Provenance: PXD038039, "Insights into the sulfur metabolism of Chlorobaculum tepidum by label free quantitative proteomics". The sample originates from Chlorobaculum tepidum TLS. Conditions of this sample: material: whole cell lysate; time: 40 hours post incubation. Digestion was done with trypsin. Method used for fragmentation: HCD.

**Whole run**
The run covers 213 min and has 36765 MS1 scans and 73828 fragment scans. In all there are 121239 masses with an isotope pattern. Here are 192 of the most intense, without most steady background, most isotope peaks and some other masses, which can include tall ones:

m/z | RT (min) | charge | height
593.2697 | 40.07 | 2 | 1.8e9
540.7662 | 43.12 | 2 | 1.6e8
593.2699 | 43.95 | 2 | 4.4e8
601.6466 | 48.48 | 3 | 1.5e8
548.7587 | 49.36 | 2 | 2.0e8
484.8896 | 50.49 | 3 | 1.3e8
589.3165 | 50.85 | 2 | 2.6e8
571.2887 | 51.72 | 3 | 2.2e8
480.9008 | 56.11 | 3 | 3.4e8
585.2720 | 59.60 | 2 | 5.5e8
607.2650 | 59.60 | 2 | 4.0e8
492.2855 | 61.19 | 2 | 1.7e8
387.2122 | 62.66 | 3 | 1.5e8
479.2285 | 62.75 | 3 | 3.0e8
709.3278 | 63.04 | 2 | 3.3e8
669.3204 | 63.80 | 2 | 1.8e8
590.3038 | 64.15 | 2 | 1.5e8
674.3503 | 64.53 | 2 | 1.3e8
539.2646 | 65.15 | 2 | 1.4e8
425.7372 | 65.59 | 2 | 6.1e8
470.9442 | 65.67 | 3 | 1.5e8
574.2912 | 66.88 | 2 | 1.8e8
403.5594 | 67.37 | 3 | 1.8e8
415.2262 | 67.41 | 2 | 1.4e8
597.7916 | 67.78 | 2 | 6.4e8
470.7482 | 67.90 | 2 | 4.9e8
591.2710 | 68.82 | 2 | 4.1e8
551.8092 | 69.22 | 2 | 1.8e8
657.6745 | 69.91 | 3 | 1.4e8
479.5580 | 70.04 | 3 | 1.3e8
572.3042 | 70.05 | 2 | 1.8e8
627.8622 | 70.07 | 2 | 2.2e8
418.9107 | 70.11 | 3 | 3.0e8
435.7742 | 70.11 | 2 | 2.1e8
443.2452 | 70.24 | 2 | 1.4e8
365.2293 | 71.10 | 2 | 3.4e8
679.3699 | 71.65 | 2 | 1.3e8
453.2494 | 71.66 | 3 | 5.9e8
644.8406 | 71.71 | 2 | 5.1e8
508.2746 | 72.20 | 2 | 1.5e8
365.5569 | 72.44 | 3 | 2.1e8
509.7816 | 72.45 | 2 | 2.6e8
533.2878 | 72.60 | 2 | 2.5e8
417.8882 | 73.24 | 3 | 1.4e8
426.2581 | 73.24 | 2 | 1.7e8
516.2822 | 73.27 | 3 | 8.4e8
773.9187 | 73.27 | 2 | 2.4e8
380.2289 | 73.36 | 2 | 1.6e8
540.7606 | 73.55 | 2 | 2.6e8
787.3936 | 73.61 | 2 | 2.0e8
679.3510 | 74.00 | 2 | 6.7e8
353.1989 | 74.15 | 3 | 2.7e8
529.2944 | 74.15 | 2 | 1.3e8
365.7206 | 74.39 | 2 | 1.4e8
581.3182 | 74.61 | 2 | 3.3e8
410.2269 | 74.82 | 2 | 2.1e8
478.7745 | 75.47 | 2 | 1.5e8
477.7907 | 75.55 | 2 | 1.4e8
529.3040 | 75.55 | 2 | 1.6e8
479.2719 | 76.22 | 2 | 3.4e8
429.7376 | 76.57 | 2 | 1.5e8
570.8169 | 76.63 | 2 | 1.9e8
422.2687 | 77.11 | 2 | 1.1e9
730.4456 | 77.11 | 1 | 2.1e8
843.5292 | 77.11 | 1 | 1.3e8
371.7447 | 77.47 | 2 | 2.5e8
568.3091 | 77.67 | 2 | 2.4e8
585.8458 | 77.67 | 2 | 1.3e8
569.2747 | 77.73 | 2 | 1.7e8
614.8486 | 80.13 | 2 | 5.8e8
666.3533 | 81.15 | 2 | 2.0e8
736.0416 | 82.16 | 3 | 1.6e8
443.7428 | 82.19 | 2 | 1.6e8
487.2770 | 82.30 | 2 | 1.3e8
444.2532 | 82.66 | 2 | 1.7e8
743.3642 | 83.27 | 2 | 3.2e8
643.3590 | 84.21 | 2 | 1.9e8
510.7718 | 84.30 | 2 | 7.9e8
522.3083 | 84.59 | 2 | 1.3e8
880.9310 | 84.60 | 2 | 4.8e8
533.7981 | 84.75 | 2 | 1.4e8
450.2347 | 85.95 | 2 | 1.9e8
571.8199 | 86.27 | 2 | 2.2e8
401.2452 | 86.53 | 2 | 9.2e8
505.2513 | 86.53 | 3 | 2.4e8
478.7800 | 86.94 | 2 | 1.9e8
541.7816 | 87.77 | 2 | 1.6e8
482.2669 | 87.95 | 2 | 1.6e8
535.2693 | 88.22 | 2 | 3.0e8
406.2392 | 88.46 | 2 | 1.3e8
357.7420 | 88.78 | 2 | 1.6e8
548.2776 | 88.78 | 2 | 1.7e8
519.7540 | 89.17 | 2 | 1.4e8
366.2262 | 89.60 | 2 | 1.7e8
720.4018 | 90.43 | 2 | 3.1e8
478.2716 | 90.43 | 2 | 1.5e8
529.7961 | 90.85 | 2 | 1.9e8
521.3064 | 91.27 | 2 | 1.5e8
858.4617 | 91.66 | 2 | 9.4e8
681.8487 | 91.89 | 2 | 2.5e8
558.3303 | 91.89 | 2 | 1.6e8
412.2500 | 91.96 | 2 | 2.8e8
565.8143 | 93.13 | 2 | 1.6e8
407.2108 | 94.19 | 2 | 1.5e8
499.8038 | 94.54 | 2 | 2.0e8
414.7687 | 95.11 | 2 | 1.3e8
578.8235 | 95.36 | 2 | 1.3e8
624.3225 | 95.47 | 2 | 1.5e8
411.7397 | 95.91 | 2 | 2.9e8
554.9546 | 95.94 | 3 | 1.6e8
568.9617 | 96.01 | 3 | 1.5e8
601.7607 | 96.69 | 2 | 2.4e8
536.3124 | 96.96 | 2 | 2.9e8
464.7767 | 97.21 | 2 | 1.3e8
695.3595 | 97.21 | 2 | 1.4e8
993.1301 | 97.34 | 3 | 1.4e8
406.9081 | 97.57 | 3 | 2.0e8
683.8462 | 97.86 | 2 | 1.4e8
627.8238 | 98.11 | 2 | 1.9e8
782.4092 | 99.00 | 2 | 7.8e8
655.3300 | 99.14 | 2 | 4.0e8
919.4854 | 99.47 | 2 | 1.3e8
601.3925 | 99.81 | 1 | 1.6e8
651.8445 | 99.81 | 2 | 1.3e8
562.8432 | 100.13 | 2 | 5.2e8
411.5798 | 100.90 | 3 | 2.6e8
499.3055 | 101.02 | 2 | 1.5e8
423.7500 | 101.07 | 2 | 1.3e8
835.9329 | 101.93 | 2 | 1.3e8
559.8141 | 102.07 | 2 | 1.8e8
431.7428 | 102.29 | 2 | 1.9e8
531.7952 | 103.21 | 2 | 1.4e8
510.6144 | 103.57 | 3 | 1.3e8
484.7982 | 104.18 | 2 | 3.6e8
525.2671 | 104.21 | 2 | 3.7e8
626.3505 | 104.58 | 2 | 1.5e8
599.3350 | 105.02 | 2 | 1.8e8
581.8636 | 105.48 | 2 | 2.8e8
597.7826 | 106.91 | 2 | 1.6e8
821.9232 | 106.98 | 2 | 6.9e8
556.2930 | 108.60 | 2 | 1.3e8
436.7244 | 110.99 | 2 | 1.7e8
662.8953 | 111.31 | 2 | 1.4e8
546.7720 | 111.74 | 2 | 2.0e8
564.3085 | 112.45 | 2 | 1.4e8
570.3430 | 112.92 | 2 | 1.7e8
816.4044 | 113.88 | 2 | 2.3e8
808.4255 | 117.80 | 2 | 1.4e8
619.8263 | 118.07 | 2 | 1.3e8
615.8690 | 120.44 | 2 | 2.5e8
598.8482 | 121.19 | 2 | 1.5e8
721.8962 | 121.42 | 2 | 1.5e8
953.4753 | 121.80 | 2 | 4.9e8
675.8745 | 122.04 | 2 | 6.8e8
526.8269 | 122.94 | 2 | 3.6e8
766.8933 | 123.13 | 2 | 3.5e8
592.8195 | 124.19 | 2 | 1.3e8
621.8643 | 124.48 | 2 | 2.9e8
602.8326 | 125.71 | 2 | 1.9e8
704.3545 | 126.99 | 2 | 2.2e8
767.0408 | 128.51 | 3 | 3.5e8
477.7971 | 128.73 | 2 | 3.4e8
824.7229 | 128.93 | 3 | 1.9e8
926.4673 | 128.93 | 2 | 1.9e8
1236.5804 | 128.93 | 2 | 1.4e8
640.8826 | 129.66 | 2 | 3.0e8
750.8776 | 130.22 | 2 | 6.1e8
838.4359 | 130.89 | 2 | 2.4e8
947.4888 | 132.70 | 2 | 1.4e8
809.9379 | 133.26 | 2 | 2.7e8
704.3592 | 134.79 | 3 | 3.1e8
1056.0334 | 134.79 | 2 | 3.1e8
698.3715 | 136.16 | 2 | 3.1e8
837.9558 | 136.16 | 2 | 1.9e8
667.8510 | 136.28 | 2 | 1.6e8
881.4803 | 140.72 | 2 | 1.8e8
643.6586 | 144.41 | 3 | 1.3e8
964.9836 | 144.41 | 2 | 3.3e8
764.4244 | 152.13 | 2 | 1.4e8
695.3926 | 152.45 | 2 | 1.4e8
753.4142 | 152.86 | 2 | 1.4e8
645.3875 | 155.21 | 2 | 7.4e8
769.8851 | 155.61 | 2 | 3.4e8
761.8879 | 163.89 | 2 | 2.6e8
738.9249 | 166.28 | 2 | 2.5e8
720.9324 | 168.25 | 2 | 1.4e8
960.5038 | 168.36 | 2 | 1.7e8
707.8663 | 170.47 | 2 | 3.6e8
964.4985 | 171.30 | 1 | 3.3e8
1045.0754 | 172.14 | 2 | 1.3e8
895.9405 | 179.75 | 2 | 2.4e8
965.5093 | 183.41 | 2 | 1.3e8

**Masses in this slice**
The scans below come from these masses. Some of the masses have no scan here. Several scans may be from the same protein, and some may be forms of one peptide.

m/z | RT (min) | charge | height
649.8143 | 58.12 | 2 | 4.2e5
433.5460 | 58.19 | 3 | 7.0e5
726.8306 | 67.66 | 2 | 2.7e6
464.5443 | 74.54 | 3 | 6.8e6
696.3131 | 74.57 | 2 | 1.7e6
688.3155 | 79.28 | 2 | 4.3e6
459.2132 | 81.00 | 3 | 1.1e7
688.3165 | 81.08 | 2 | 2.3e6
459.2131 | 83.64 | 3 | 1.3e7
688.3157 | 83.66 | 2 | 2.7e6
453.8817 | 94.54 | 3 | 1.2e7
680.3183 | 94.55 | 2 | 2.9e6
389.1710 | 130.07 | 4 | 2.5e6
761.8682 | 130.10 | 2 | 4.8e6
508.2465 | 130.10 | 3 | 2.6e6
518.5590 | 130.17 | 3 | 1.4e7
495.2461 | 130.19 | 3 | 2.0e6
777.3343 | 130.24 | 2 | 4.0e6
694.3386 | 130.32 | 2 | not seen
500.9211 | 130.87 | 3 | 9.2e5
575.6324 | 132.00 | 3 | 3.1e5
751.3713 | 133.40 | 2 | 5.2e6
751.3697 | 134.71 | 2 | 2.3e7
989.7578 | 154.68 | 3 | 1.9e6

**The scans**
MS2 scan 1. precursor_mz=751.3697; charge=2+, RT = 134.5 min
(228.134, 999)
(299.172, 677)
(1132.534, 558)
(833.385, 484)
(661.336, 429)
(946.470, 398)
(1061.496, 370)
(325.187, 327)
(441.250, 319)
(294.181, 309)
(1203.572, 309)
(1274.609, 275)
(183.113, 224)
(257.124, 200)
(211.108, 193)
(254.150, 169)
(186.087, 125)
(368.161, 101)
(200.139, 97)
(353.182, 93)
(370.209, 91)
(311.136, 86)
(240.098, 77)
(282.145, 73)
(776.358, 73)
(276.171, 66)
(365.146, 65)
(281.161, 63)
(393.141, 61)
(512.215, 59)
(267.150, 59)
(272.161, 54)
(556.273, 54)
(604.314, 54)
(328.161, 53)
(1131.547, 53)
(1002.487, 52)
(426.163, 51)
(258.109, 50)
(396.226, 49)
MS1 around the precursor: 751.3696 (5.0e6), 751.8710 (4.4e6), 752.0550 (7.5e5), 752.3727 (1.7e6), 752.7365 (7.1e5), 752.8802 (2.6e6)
Labelled peaks:
294.181,y2 +FK
604.314,y4 +YF
661.336,y5 +G
776.358,y6 +N[Deamidated]
833.385,y7 +G
946.470,y8 +L
1132.534,y10 +AD
1203.572,y11 +A
1274.609,y12 +A
228.134,b2 +LN
299.172,b3 +A
370.209,b4 +A
441.250,b5 +A
556.273,b6 +D
1061.496,b11
276.171,y2-H2O
211.108,b2-NH3
281.161,b3-H2O
282.145,b3-NH3
353.182,b4-NH3
200.139,a2
186.087,int NA
257.124,int NAA
258.109,int AAD
328.161,int NAAA
368.161,int GYF
393.141,int GN[Deamidated]GY
Top hit: LNAAADLGN[Deamidated]GYFFK 99%
Protein: Uncharacterized protein (CT1804, Q8KBI3)

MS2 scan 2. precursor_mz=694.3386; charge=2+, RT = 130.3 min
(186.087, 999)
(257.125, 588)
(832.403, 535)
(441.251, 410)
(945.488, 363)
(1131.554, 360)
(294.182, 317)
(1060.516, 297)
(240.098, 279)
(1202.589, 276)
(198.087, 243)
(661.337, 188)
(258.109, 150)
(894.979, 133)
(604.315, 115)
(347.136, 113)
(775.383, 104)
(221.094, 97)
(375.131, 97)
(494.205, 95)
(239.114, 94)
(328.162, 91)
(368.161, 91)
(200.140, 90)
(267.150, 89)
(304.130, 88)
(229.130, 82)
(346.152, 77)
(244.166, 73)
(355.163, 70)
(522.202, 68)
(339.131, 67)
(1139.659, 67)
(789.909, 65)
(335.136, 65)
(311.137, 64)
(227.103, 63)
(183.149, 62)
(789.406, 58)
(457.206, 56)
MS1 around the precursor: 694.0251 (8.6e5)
Compared with scan 1, the neutral mass is about 114.06 Da lighter. The peaks in common include scan 1's y2, y4 and y5. Moved by the same mass: that scan's y8 to 832.403 (y7 here).
Labelled peaks:
294.182,y2 +FK
441.251,y3 +F
604.315,y4 +Y
661.337,y5 +G
775.383,y6 +N
832.403,y7 +G
945.488,y8 +L
1060.516,y9 +D
1131.554,y10 +A
1202.589,y11 +A
186.087,b2 +NA
257.125,b3 +A
328.162,b4 +A
239.114,b3-H2O
240.098,b3-NH3
311.137,b4-NH3
229.130,a3
221.094,int GY
258.109,int AAD
335.136,int NGY
368.161,int GYF
Top hit: NAAADLGNGYFFK 99%
Protein: Uncharacterized protein (CT1804, Q8KBI3)

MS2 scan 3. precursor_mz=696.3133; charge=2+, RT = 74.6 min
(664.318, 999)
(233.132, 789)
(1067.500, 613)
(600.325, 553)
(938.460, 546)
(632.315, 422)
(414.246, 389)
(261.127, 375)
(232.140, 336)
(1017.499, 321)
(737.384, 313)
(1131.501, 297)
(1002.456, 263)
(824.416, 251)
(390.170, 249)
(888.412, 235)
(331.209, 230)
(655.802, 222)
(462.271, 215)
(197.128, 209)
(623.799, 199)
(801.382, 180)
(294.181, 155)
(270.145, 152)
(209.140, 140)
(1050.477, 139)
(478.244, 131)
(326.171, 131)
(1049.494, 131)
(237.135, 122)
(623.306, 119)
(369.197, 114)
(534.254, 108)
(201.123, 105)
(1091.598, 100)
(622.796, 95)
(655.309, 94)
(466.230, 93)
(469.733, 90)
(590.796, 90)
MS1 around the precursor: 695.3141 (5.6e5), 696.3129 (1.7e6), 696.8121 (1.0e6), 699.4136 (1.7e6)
Labelled peaks:
232.140,y2 +GR
331.209,y3 +V
478.244,y4 +M[Oxidation]
664.318,y5 +W
801.382,y6 +H
888.412,y7 +S
1002.456,y8 +N
1131.501,y9 +E
622.796,y10++ +L
261.127,b2 +M[Oxidation]L
390.170,b3 +E
414.246,y4-CH4SO
600.325,y5-CH4SO
737.384,y6-CH4SO
824.416,y7-CH4SO
938.460,y8-CH4SO
1067.500,y9-CH4SO
590.796,y10-CH4SO++
197.128,b2-CH4SO
326.171,b3-CH4SO
233.132,a2
Top hit: M[Oxidation]LENSHWM[Oxidation]VGR 99%
Protein: Uncharacterized protein (CT1804, Q8KBI3)

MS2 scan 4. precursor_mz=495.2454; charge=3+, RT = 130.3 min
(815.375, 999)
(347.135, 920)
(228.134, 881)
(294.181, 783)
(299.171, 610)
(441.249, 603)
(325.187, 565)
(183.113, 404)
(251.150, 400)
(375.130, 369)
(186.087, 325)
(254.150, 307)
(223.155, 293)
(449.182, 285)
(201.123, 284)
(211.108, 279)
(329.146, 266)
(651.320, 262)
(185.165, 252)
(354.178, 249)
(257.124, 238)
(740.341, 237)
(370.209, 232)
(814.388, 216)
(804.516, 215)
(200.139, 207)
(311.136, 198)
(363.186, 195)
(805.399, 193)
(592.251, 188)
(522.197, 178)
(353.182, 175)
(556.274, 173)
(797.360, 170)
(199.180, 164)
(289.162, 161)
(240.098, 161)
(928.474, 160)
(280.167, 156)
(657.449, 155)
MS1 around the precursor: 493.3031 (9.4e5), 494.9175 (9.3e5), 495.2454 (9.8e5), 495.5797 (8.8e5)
Relative to scan 1, this peptide measures about 18.01 Da lighter. Recurring here: scan 1's b2, b3, b4, b5, b6 and y2. Moved by the same mass: scan 1's y7 to 815.375.
Labelled peaks:
294.181,y2 +FK
815.375,y7
228.134,b2 +LN
299.171,b3 +A
370.209,b4 +A
441.249,b5 +A
556.274,b6 +D
211.108,b2-NH3
353.182,b4-NH3
200.139,a2
186.087,int NA
257.124,int NAA
329.146,int AAAD
375.130,int GN[Ammonia-loss]GY
Top hit: LNAAADLGN[Ammonia-loss]GYFFK 70%
Protein: Uncharacterized protein (CT1804, Q8KBI3), if the peptide is right

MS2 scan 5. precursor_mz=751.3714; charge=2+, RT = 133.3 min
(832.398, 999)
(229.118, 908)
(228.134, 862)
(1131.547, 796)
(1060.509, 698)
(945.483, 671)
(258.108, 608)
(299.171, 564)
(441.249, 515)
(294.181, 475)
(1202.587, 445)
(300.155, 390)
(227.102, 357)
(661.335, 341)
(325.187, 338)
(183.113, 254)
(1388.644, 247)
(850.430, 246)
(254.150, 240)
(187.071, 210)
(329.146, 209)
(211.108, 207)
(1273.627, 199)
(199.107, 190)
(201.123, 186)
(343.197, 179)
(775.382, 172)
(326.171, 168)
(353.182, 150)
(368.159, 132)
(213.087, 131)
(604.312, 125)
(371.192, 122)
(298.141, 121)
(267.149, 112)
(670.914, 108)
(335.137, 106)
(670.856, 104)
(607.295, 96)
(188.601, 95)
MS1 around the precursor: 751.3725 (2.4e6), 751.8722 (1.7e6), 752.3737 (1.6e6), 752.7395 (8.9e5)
Same precursor as scan 1. A modification may sit on another residue here, which would move the fragments between the two sites. Recurring here: that scan's y2, y4 and y5.
Labelled peaks:
294.181,y2 +FK
441.249,y3 +F
604.312,y4 +Y
661.335,y5 +G
775.382,y6 +N
832.398,y7 +G
945.483,y8 +L
1060.509,y9 +D
1131.547,y10 +A
1202.587,y11 +A
1273.627,y12 +A
1388.644,y13 +N[Deamidated]
229.118,b2 +LN[Deamidated]
300.155,b3 +A
371.192,b4 +A
211.108,b2-H2O
353.182,b4-H2O
201.123,a2
343.197,a4
187.071,int N[Deamidated]A
258.108,int N[Deamidated]AA
329.146,int N[Deamidated]AAA
335.137,int NGY
368.159,int GYF
Top hit: LN[Deamidated]AAADLGNGYFFK 95%
Protein: Uncharacterized protein (CT1804, Q8KBI3)

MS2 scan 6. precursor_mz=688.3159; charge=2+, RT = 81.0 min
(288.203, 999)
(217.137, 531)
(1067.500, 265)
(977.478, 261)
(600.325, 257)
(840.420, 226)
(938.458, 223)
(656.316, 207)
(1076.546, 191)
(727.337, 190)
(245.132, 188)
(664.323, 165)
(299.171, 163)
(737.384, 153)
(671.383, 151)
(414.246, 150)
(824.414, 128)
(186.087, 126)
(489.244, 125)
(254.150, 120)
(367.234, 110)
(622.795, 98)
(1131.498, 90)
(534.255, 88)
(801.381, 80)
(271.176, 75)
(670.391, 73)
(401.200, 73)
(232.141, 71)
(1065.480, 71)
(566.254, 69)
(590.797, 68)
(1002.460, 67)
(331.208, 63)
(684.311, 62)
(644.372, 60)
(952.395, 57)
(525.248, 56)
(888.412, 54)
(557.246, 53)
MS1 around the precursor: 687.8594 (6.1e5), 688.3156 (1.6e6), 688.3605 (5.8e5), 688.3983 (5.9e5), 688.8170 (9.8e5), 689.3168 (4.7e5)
Relative to scan 3, this peptide measures about 15.99 Da lighter. Recurring here: scan 3's y2, y3, y5, y6, y7, y8, y9 and y10++. Shifted by that mass: that scan's b2 to 245.132.
Labelled peaks:
232.141,y2 +GR
331.208,y3 +V
664.323,y5 +WM[Oxidation]
801.381,y6 +H
401.200,y6++
888.412,y7 +S
1002.460,y8 +N
1131.498,y9 +E
566.254,y9++
622.795,y10++ +L
245.132,b2 +ML
414.246,y4-CH4SO
600.325,y5-CH4SO
737.384,y6-CH4SO
824.414,y7-CH4SO
938.458,y8-CH4SO
1067.500,y9-CH4SO
534.255,y9-CH4SO++
590.797,y10-CH4SO++
217.137,a2
656.316,precursor-CH4SO++
Top hit: MLENSHWM[Oxidation]VGR 99%
Protein: Uncharacterized protein (CT1804, Q8KBI3)
Probably co-isolated: NAIVHLYNSTSR/2 at m/z 687.86, with b2 186.087, b3 299.171, y6 727.337, y7 840.420, y8 977.478, y9 1076.546

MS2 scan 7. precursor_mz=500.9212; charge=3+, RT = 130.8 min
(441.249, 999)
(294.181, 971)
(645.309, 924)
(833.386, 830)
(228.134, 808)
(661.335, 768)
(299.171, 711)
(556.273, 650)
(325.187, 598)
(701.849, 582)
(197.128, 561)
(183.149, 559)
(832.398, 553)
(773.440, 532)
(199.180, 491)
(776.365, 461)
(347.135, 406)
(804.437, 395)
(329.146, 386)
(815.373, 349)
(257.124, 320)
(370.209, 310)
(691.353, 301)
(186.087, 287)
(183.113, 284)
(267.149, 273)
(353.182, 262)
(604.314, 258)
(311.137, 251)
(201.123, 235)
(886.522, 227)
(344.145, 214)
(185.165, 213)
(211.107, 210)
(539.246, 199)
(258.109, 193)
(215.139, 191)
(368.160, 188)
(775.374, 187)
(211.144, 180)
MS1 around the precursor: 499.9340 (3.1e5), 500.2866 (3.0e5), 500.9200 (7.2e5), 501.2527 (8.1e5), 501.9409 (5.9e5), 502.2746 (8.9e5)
Compared with scan 1, the neutral mass is about 0.98 Da lighter. The peaks in common include scan 1's b2, b3, b4, b5, b6, y2, y4 and y5. Moved by the same mass: that scan's y6 to 775.374, y7 to 832.398.
Labelled peaks:
294.181,y2 +FK
604.314,y4 +YF
661.335,y5 +G
775.374,y6 +N
832.398,y7 +G
228.134,b2 +LN
299.171,b3 +A
370.209,b4 +A
441.249,b5 +A
556.273,b6 +D
815.373,y7-NH3
211.107,b2-NH3
353.182,b4-NH3
539.246,b6-NH3
186.087,int NA
257.124,int NAA
258.109,int AAD
311.137,int YF
329.146,int AAAD
368.160,int GYF
Top hit: LNAAADLGNGYFFK 99%
Protein: Uncharacterized protein (CT1804, Q8KBI3)

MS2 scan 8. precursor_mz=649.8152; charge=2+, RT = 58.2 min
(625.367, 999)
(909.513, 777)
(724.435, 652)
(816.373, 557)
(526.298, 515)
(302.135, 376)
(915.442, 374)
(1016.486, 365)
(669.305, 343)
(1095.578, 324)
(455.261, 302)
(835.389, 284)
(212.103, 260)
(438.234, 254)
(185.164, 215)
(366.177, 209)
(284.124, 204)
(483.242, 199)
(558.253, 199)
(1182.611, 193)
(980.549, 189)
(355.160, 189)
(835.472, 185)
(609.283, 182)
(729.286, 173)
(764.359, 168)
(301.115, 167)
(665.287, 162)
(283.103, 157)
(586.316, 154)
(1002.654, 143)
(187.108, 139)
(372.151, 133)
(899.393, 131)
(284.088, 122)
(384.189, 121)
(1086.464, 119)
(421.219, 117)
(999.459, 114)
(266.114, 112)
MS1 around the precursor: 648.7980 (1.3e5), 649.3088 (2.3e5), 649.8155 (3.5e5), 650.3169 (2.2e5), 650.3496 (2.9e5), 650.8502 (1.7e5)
Labelled peaks:
483.242,y4
669.305,y6 +GE
915.442,y8 +VF
1016.486,y9 +T
212.103,b2 +NP
384.189,b4 +AT
999.459,y9-NH3
266.114,b3-NH3
366.177,b4-H2O
Top hit: NPATVFGEGHNR 90%
Protein: ABC transporter efflux protein (CT1351, Q8KCR2)

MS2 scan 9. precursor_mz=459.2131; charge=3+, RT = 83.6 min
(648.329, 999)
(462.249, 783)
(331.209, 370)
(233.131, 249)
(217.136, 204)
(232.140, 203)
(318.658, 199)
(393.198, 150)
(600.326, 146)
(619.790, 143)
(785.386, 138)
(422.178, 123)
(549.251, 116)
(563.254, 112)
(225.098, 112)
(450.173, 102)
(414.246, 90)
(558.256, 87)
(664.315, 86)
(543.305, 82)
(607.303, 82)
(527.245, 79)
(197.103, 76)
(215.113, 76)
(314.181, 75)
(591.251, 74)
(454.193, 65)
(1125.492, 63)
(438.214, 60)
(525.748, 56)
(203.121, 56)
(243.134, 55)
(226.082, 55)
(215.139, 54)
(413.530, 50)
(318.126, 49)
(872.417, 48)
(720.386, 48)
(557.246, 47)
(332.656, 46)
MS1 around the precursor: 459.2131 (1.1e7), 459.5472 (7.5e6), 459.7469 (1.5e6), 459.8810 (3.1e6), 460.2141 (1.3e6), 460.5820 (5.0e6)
Against scan 3, this peptide measures about 15.99 Da lighter. The peaks in common include that scan's y2 and y3. Moved by the same mass: that scan's y4 to 462.249, y5 to 648.329, y6 to 785.386, y7 to 872.417.
Labelled peaks:
232.140,y2 +GR
331.209,y3 +V
462.249,y4 +M
648.329,y5 +W
785.386,y6 +H
393.198,y6++
872.417,y7 +S
558.256,y9++ +EN
215.113,y2-NH3
314.181,y3-NH3
549.251,y9-H2O++
527.245,b5-CH4SO
233.131,a2
197.103,int SH-CO
215.139,int LE-CO
225.098,int SH
243.134,int LE
318.126,int WM
Top hit: M[Oxidation]LENSHWMVGR 99%
Protein: Uncharacterized protein (CT1804, Q8KBI3)

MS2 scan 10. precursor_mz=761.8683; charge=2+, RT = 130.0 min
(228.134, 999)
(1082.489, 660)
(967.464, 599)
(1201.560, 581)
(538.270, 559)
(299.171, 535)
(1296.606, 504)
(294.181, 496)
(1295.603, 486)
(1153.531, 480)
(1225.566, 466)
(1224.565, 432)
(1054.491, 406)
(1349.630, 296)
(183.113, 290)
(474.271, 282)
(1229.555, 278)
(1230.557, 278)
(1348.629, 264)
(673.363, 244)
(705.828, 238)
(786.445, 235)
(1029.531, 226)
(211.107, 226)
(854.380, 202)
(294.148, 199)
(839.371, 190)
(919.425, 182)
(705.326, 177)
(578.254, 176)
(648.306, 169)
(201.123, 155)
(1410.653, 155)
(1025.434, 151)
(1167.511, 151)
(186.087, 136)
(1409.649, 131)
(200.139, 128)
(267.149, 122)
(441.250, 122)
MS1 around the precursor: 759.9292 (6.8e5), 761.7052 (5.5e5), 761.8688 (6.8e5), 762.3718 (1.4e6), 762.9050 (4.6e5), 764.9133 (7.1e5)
Against scan 7, the neutral mass is about 21.98 Da heavier. Recurring here: that scan's b2, b3, b5 and y2. Shifted by that mass: that scan's b6 to 578.254.
Labelled peaks:
294.181,y2 +FK
1153.531,y10
1224.565,y11 +A
1295.603,y12 +A
648.306,y12++
1409.649,y13 +N
705.326,y13++
228.134,b2 +LN
299.171,b3 +A
441.250,b5 +AA
578.254,b6 +D[Cation:Na]
919.425,b10
1082.489,b11 +Y
1229.555,b12 +F
211.107,b2-NH3
200.139,a2
1054.491,a11
1201.560,a12
186.087,int NA
705.828,y13++ 13C
1225.566,y11 13C
1230.557,b12 13C
1296.606,y12 13C
1410.653,y13 13C
Top hit: LNAAADLGNGYFFK with a sodium ion in place of a proton (+21.982 Da) (unlocalised) 90%
Protein: Uncharacterized protein (CT1804, Q8KBI3)

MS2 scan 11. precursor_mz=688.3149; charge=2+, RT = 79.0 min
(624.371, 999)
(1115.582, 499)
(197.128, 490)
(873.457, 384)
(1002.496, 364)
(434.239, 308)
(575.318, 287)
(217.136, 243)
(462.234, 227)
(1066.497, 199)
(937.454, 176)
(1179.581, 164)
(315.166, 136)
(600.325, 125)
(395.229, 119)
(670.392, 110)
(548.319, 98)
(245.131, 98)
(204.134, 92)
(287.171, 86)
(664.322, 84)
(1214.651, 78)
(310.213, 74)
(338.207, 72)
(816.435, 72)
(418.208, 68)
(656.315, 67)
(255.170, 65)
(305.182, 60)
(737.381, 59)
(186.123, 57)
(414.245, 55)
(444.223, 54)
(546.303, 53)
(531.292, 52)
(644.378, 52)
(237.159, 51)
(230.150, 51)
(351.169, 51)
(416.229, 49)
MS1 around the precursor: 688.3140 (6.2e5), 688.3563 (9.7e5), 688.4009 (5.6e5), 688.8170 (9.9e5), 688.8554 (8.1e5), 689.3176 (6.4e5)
Labelled peaks:
664.322,y5
245.131,b2 +ML
414.245,y4-CH4SO
600.325,y5-CH4SO
737.381,y6-CH4SO
217.136,a2
656.315,precursor-CH4SO++
Top hit: MLENSHWM[Oxidation]VGR 60%
Protein: Uncharacterized protein (CT1804, Q8KBI3), if the peptide is right

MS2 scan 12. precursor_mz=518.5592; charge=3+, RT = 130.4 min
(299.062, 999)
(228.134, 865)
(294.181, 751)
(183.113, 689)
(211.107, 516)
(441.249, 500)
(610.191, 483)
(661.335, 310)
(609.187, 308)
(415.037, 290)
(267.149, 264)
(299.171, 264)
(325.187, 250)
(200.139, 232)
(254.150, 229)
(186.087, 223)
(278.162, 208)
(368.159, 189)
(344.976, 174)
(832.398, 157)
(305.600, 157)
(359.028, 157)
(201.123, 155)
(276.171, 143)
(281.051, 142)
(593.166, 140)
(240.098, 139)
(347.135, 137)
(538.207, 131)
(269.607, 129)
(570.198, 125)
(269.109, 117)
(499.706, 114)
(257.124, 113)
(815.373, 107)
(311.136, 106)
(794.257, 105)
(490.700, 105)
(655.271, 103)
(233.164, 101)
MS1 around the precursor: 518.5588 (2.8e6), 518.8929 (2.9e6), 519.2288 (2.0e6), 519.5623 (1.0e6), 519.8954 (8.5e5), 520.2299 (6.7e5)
Compared with scan 7, the neutral mass is about 52.91 Da heavier. Shared peaks include that scan's b2, b3, b5, y2, y5 and y7. Shifted by that mass: that scan's b6 to 609.187.
Labelled peaks:
294.181,y2 +FK
661.335,y5 +GYF
832.398,y7 +GN
228.134,b2 +LN
299.171,b3 +A
441.249,b5 +AA
609.187,b6 +D[Cation:Fe]
276.171,y2-H2O
815.373,y7-NH3
211.107,b2-NH3
200.139,a2
257.124,int NAA
368.159,int GYF
Top hit: LNAAADLGNGYFFK plus an iron(III) ion in place of three protons (+52.911 Da), site not determined 90%
Protein: Uncharacterized protein (CT1804, Q8KBI3)

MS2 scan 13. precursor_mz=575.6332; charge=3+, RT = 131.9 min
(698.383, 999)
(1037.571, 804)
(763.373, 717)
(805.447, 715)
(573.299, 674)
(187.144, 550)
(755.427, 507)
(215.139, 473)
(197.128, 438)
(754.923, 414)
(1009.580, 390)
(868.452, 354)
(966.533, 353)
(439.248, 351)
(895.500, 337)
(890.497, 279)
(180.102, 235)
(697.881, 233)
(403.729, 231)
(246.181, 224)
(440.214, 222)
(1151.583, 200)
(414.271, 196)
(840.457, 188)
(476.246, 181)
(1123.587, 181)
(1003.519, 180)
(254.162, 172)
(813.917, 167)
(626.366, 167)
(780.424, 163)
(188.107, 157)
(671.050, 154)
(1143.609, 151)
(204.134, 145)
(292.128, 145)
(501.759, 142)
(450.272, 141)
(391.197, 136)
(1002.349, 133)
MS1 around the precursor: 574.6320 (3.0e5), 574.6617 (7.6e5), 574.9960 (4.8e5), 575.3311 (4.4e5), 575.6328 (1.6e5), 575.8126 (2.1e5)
Labelled peaks:
187.144,y3++ +IIK
476.246,b4
763.373,b7-H2O
Top hit: QSLFFSATM[Oxidation]PPEIIK 60%
Protein: DEAD-box ATP-dependent RNA helicase RhpA (deaD-2, Q8KDL3), if the peptide is right

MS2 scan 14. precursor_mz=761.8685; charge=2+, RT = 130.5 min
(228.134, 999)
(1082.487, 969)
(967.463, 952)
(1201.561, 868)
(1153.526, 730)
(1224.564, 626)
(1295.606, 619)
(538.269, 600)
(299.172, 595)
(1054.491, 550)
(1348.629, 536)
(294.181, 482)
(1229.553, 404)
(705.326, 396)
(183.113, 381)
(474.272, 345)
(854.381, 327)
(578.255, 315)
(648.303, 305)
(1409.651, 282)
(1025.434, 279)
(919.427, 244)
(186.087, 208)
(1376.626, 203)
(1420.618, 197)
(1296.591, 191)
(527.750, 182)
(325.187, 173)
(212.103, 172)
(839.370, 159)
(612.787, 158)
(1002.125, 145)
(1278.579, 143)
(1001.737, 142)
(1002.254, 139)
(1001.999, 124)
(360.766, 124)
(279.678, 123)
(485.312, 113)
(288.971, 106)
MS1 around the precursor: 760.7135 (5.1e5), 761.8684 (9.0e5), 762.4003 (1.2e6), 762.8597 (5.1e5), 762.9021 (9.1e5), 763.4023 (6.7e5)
The same precursor as scan 10. Shared peaks include scan 10's b12, y2, y10, y11, y12, y12++, y13 and y13++.
Labelled peaks:
294.181,y2 +FK
1153.526,y10
1224.564,y11 +A
612.787,y11++
1295.606,y12 +A
648.303,y12++
1409.651,y13 +N
705.326,y13++
228.134,b2 +LN
299.172,b3 +A
578.255,b6 +AAD[Cation:Na]
919.427,b10
1082.487,b11 +Y
1229.553,b12 +F
1376.626,b13 +F
1278.579,y12-NH3
1054.491,a11
1201.561,a12
1348.629,a13
186.087,int NA
Top hit: LNAAADLGNGYFFK with a sodium ion in place of a proton (+21.982 Da) (unlocalised) 90%
Protein: Uncharacterized protein (CT1804, Q8KBI3)

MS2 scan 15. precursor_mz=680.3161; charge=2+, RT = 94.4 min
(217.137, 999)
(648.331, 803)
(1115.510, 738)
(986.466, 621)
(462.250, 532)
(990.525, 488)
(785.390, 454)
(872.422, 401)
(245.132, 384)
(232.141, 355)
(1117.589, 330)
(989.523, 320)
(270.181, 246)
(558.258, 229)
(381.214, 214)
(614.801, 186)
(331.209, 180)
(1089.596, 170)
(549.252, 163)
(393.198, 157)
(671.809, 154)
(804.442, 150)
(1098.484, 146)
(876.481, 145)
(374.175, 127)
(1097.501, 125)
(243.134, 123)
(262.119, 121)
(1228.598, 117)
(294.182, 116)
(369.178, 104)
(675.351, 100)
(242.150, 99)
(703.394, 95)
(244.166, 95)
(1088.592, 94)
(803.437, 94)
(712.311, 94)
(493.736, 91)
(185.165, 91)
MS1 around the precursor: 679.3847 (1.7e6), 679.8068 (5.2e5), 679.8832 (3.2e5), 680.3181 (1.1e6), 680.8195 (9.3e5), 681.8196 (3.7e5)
Compared with scan 6, the neutral mass is about 16.00 Da lighter. Recurring here: scan 6's b2, y2 and y3. Moved by the same mass, divided by the ion's charge: scan 6's y5 to 648.331, y6 to 785.390, y6++ to 393.198, y7 to 872.422, y8 to 986.466.
Labelled peaks:
232.141,y2 +GR
331.209,y3 +V
462.250,y4 +M
648.331,y5 +W
785.390,y6 +H
393.198,y6++
872.422,y7 +S
986.466,y8 +N
493.736,y8++
1115.510,y9 +E
558.258,y9++
1228.598,y10 +L
614.801,y10++
245.132,b2 +ML
374.175,b3 +E
712.311,b6 +NSH
1097.501,y9-H2O
1098.484,y9-NH3
549.252,y9-H2O++
217.137,a2
671.809,precursor-NH3++
243.134,int LE
Top hit: MLENSHWMVGR 99%
Protein: Uncharacterized protein (CT1804, Q8KBI3)

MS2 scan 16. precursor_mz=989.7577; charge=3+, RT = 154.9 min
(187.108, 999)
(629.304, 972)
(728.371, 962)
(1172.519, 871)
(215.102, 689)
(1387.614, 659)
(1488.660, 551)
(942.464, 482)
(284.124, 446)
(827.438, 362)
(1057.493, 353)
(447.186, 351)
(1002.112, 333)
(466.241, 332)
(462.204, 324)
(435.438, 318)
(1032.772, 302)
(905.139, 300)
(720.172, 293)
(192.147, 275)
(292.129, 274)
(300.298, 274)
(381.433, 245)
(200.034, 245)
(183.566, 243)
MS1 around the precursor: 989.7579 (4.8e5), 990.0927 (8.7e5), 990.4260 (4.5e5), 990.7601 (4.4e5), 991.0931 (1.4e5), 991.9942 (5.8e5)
Labelled peaks:
466.241,y3 +QYR
629.304,y4 +Y
728.371,y5 +V
827.438,y6 +V
942.464,y7 +D
1057.493,y8 +D
1172.519,y9 +D
1387.614,y12 +GSA
1488.660,y13 +T
215.102,b2 +DV
284.124,b3-H2O
447.186,b4-H2O
187.108,a2
292.129,int YQ
Top hit: DVSYFGDADQFSFTGSADDDVVYQYR 90%
Protein: Uncharacterized protein (CT1804, Q8KBI3)

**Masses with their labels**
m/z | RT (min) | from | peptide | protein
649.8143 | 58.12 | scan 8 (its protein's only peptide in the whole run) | NPATVFGEGHNR | ABC transporter efflux protein (Q8KCR2) (rests on one peptide)
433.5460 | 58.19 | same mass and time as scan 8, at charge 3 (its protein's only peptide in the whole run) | NPATVFGEGHNR | ABC transporter efflux protein (Q8KCR2) (rests on one peptide)
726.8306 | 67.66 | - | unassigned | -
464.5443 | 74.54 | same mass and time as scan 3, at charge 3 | M[Oxidation]LENSHWM[Oxidation]VGR | Uncharacterized protein (Q8KBI3)
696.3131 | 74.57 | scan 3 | M[Oxidation]LENSHWM[Oxidation]VGR | Uncharacterized protein (Q8KBI3)
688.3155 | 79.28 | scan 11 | MLENSHWM[Oxidation]VGR (uncertain) | Uncharacterized protein (Q8KBI3), if the peptide is right
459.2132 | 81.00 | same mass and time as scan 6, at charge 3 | MLENSHWM[Oxidation]VGR | Uncharacterized protein (Q8KBI3)
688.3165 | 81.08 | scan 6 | MLENSHWM[Oxidation]VGR | Uncharacterized protein (Q8KBI3)
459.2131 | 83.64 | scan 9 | M[Oxidation]LENSHWMVGR | Uncharacterized protein (Q8KBI3)
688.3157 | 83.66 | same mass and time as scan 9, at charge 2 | M[Oxidation]LENSHWMVGR | Uncharacterized protein (Q8KBI3)
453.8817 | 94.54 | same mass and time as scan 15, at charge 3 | MLENSHWMVGR | Uncharacterized protein (Q8KBI3)
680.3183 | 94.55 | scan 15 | MLENSHWMVGR | Uncharacterized protein (Q8KBI3)
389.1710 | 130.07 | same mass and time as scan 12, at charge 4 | LNAAADLGNGYFFK with an iron(III) ion in place of three protons (+52.911 Da) (unlocalised) | Uncharacterized protein (Q8KBI3)
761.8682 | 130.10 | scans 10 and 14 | LNAAADLGNGYFFK and a sodium ion in place of a proton (+21.982 Da), position not fixed by the fragments | Uncharacterized protein (Q8KBI3)
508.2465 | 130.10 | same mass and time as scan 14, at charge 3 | LNAAADLGNGYFFK + a sodium ion in place of a proton (+21.982 Da) (site open) | Uncharacterized protein (Q8KBI3)
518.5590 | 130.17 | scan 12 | LNAAADLGNGYFFK + an iron(III) ion in place of three protons (+52.911 Da) (site open) | Uncharacterized protein (Q8KBI3)
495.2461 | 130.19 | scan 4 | LNAAADLGN[Ammonia-loss]GYFFK (uncertain) | Uncharacterized protein (Q8KBI3), if the peptide is right
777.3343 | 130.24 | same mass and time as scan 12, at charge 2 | LNAAADLGNGYFFK with an iron(III) ion in place of three protons (+52.911 Da); the site is not settled | Uncharacterized protein (Q8KBI3)
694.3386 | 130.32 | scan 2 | NAAADLGNGYFFK | Uncharacterized protein (Q8KBI3)
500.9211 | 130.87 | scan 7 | LNAAADLGNGYFFK | Uncharacterized protein (Q8KBI3)
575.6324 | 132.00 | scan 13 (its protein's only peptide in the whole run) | QSLFFSATM[Oxidation]PPEIIK (uncertain) | deaD-2, if the peptide is right (rests on one peptide)
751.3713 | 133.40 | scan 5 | LN[Deamidated]AAADLGNGYFFK | Uncharacterized protein (Q8KBI3)
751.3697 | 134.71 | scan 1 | LNAAADLGN[Deamidated]GYFFK | Uncharacterized protein (Q8KBI3)
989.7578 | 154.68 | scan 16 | DVSYFGDADQFSFTGSADDDVVYQYR | Uncharacterized protein (Q8KBI3)

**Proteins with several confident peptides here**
- Scans 1, 2, 3, 5, 6, 7, 9, 10, 12, 14, 15 and 16: 4 peptides of Uncharacterized protein (CT1804, Q8KBI3). These scans cover residues 50-75, 78-91 and 128-138 of its 386 residues. Scans 4 and 11 may belong here too.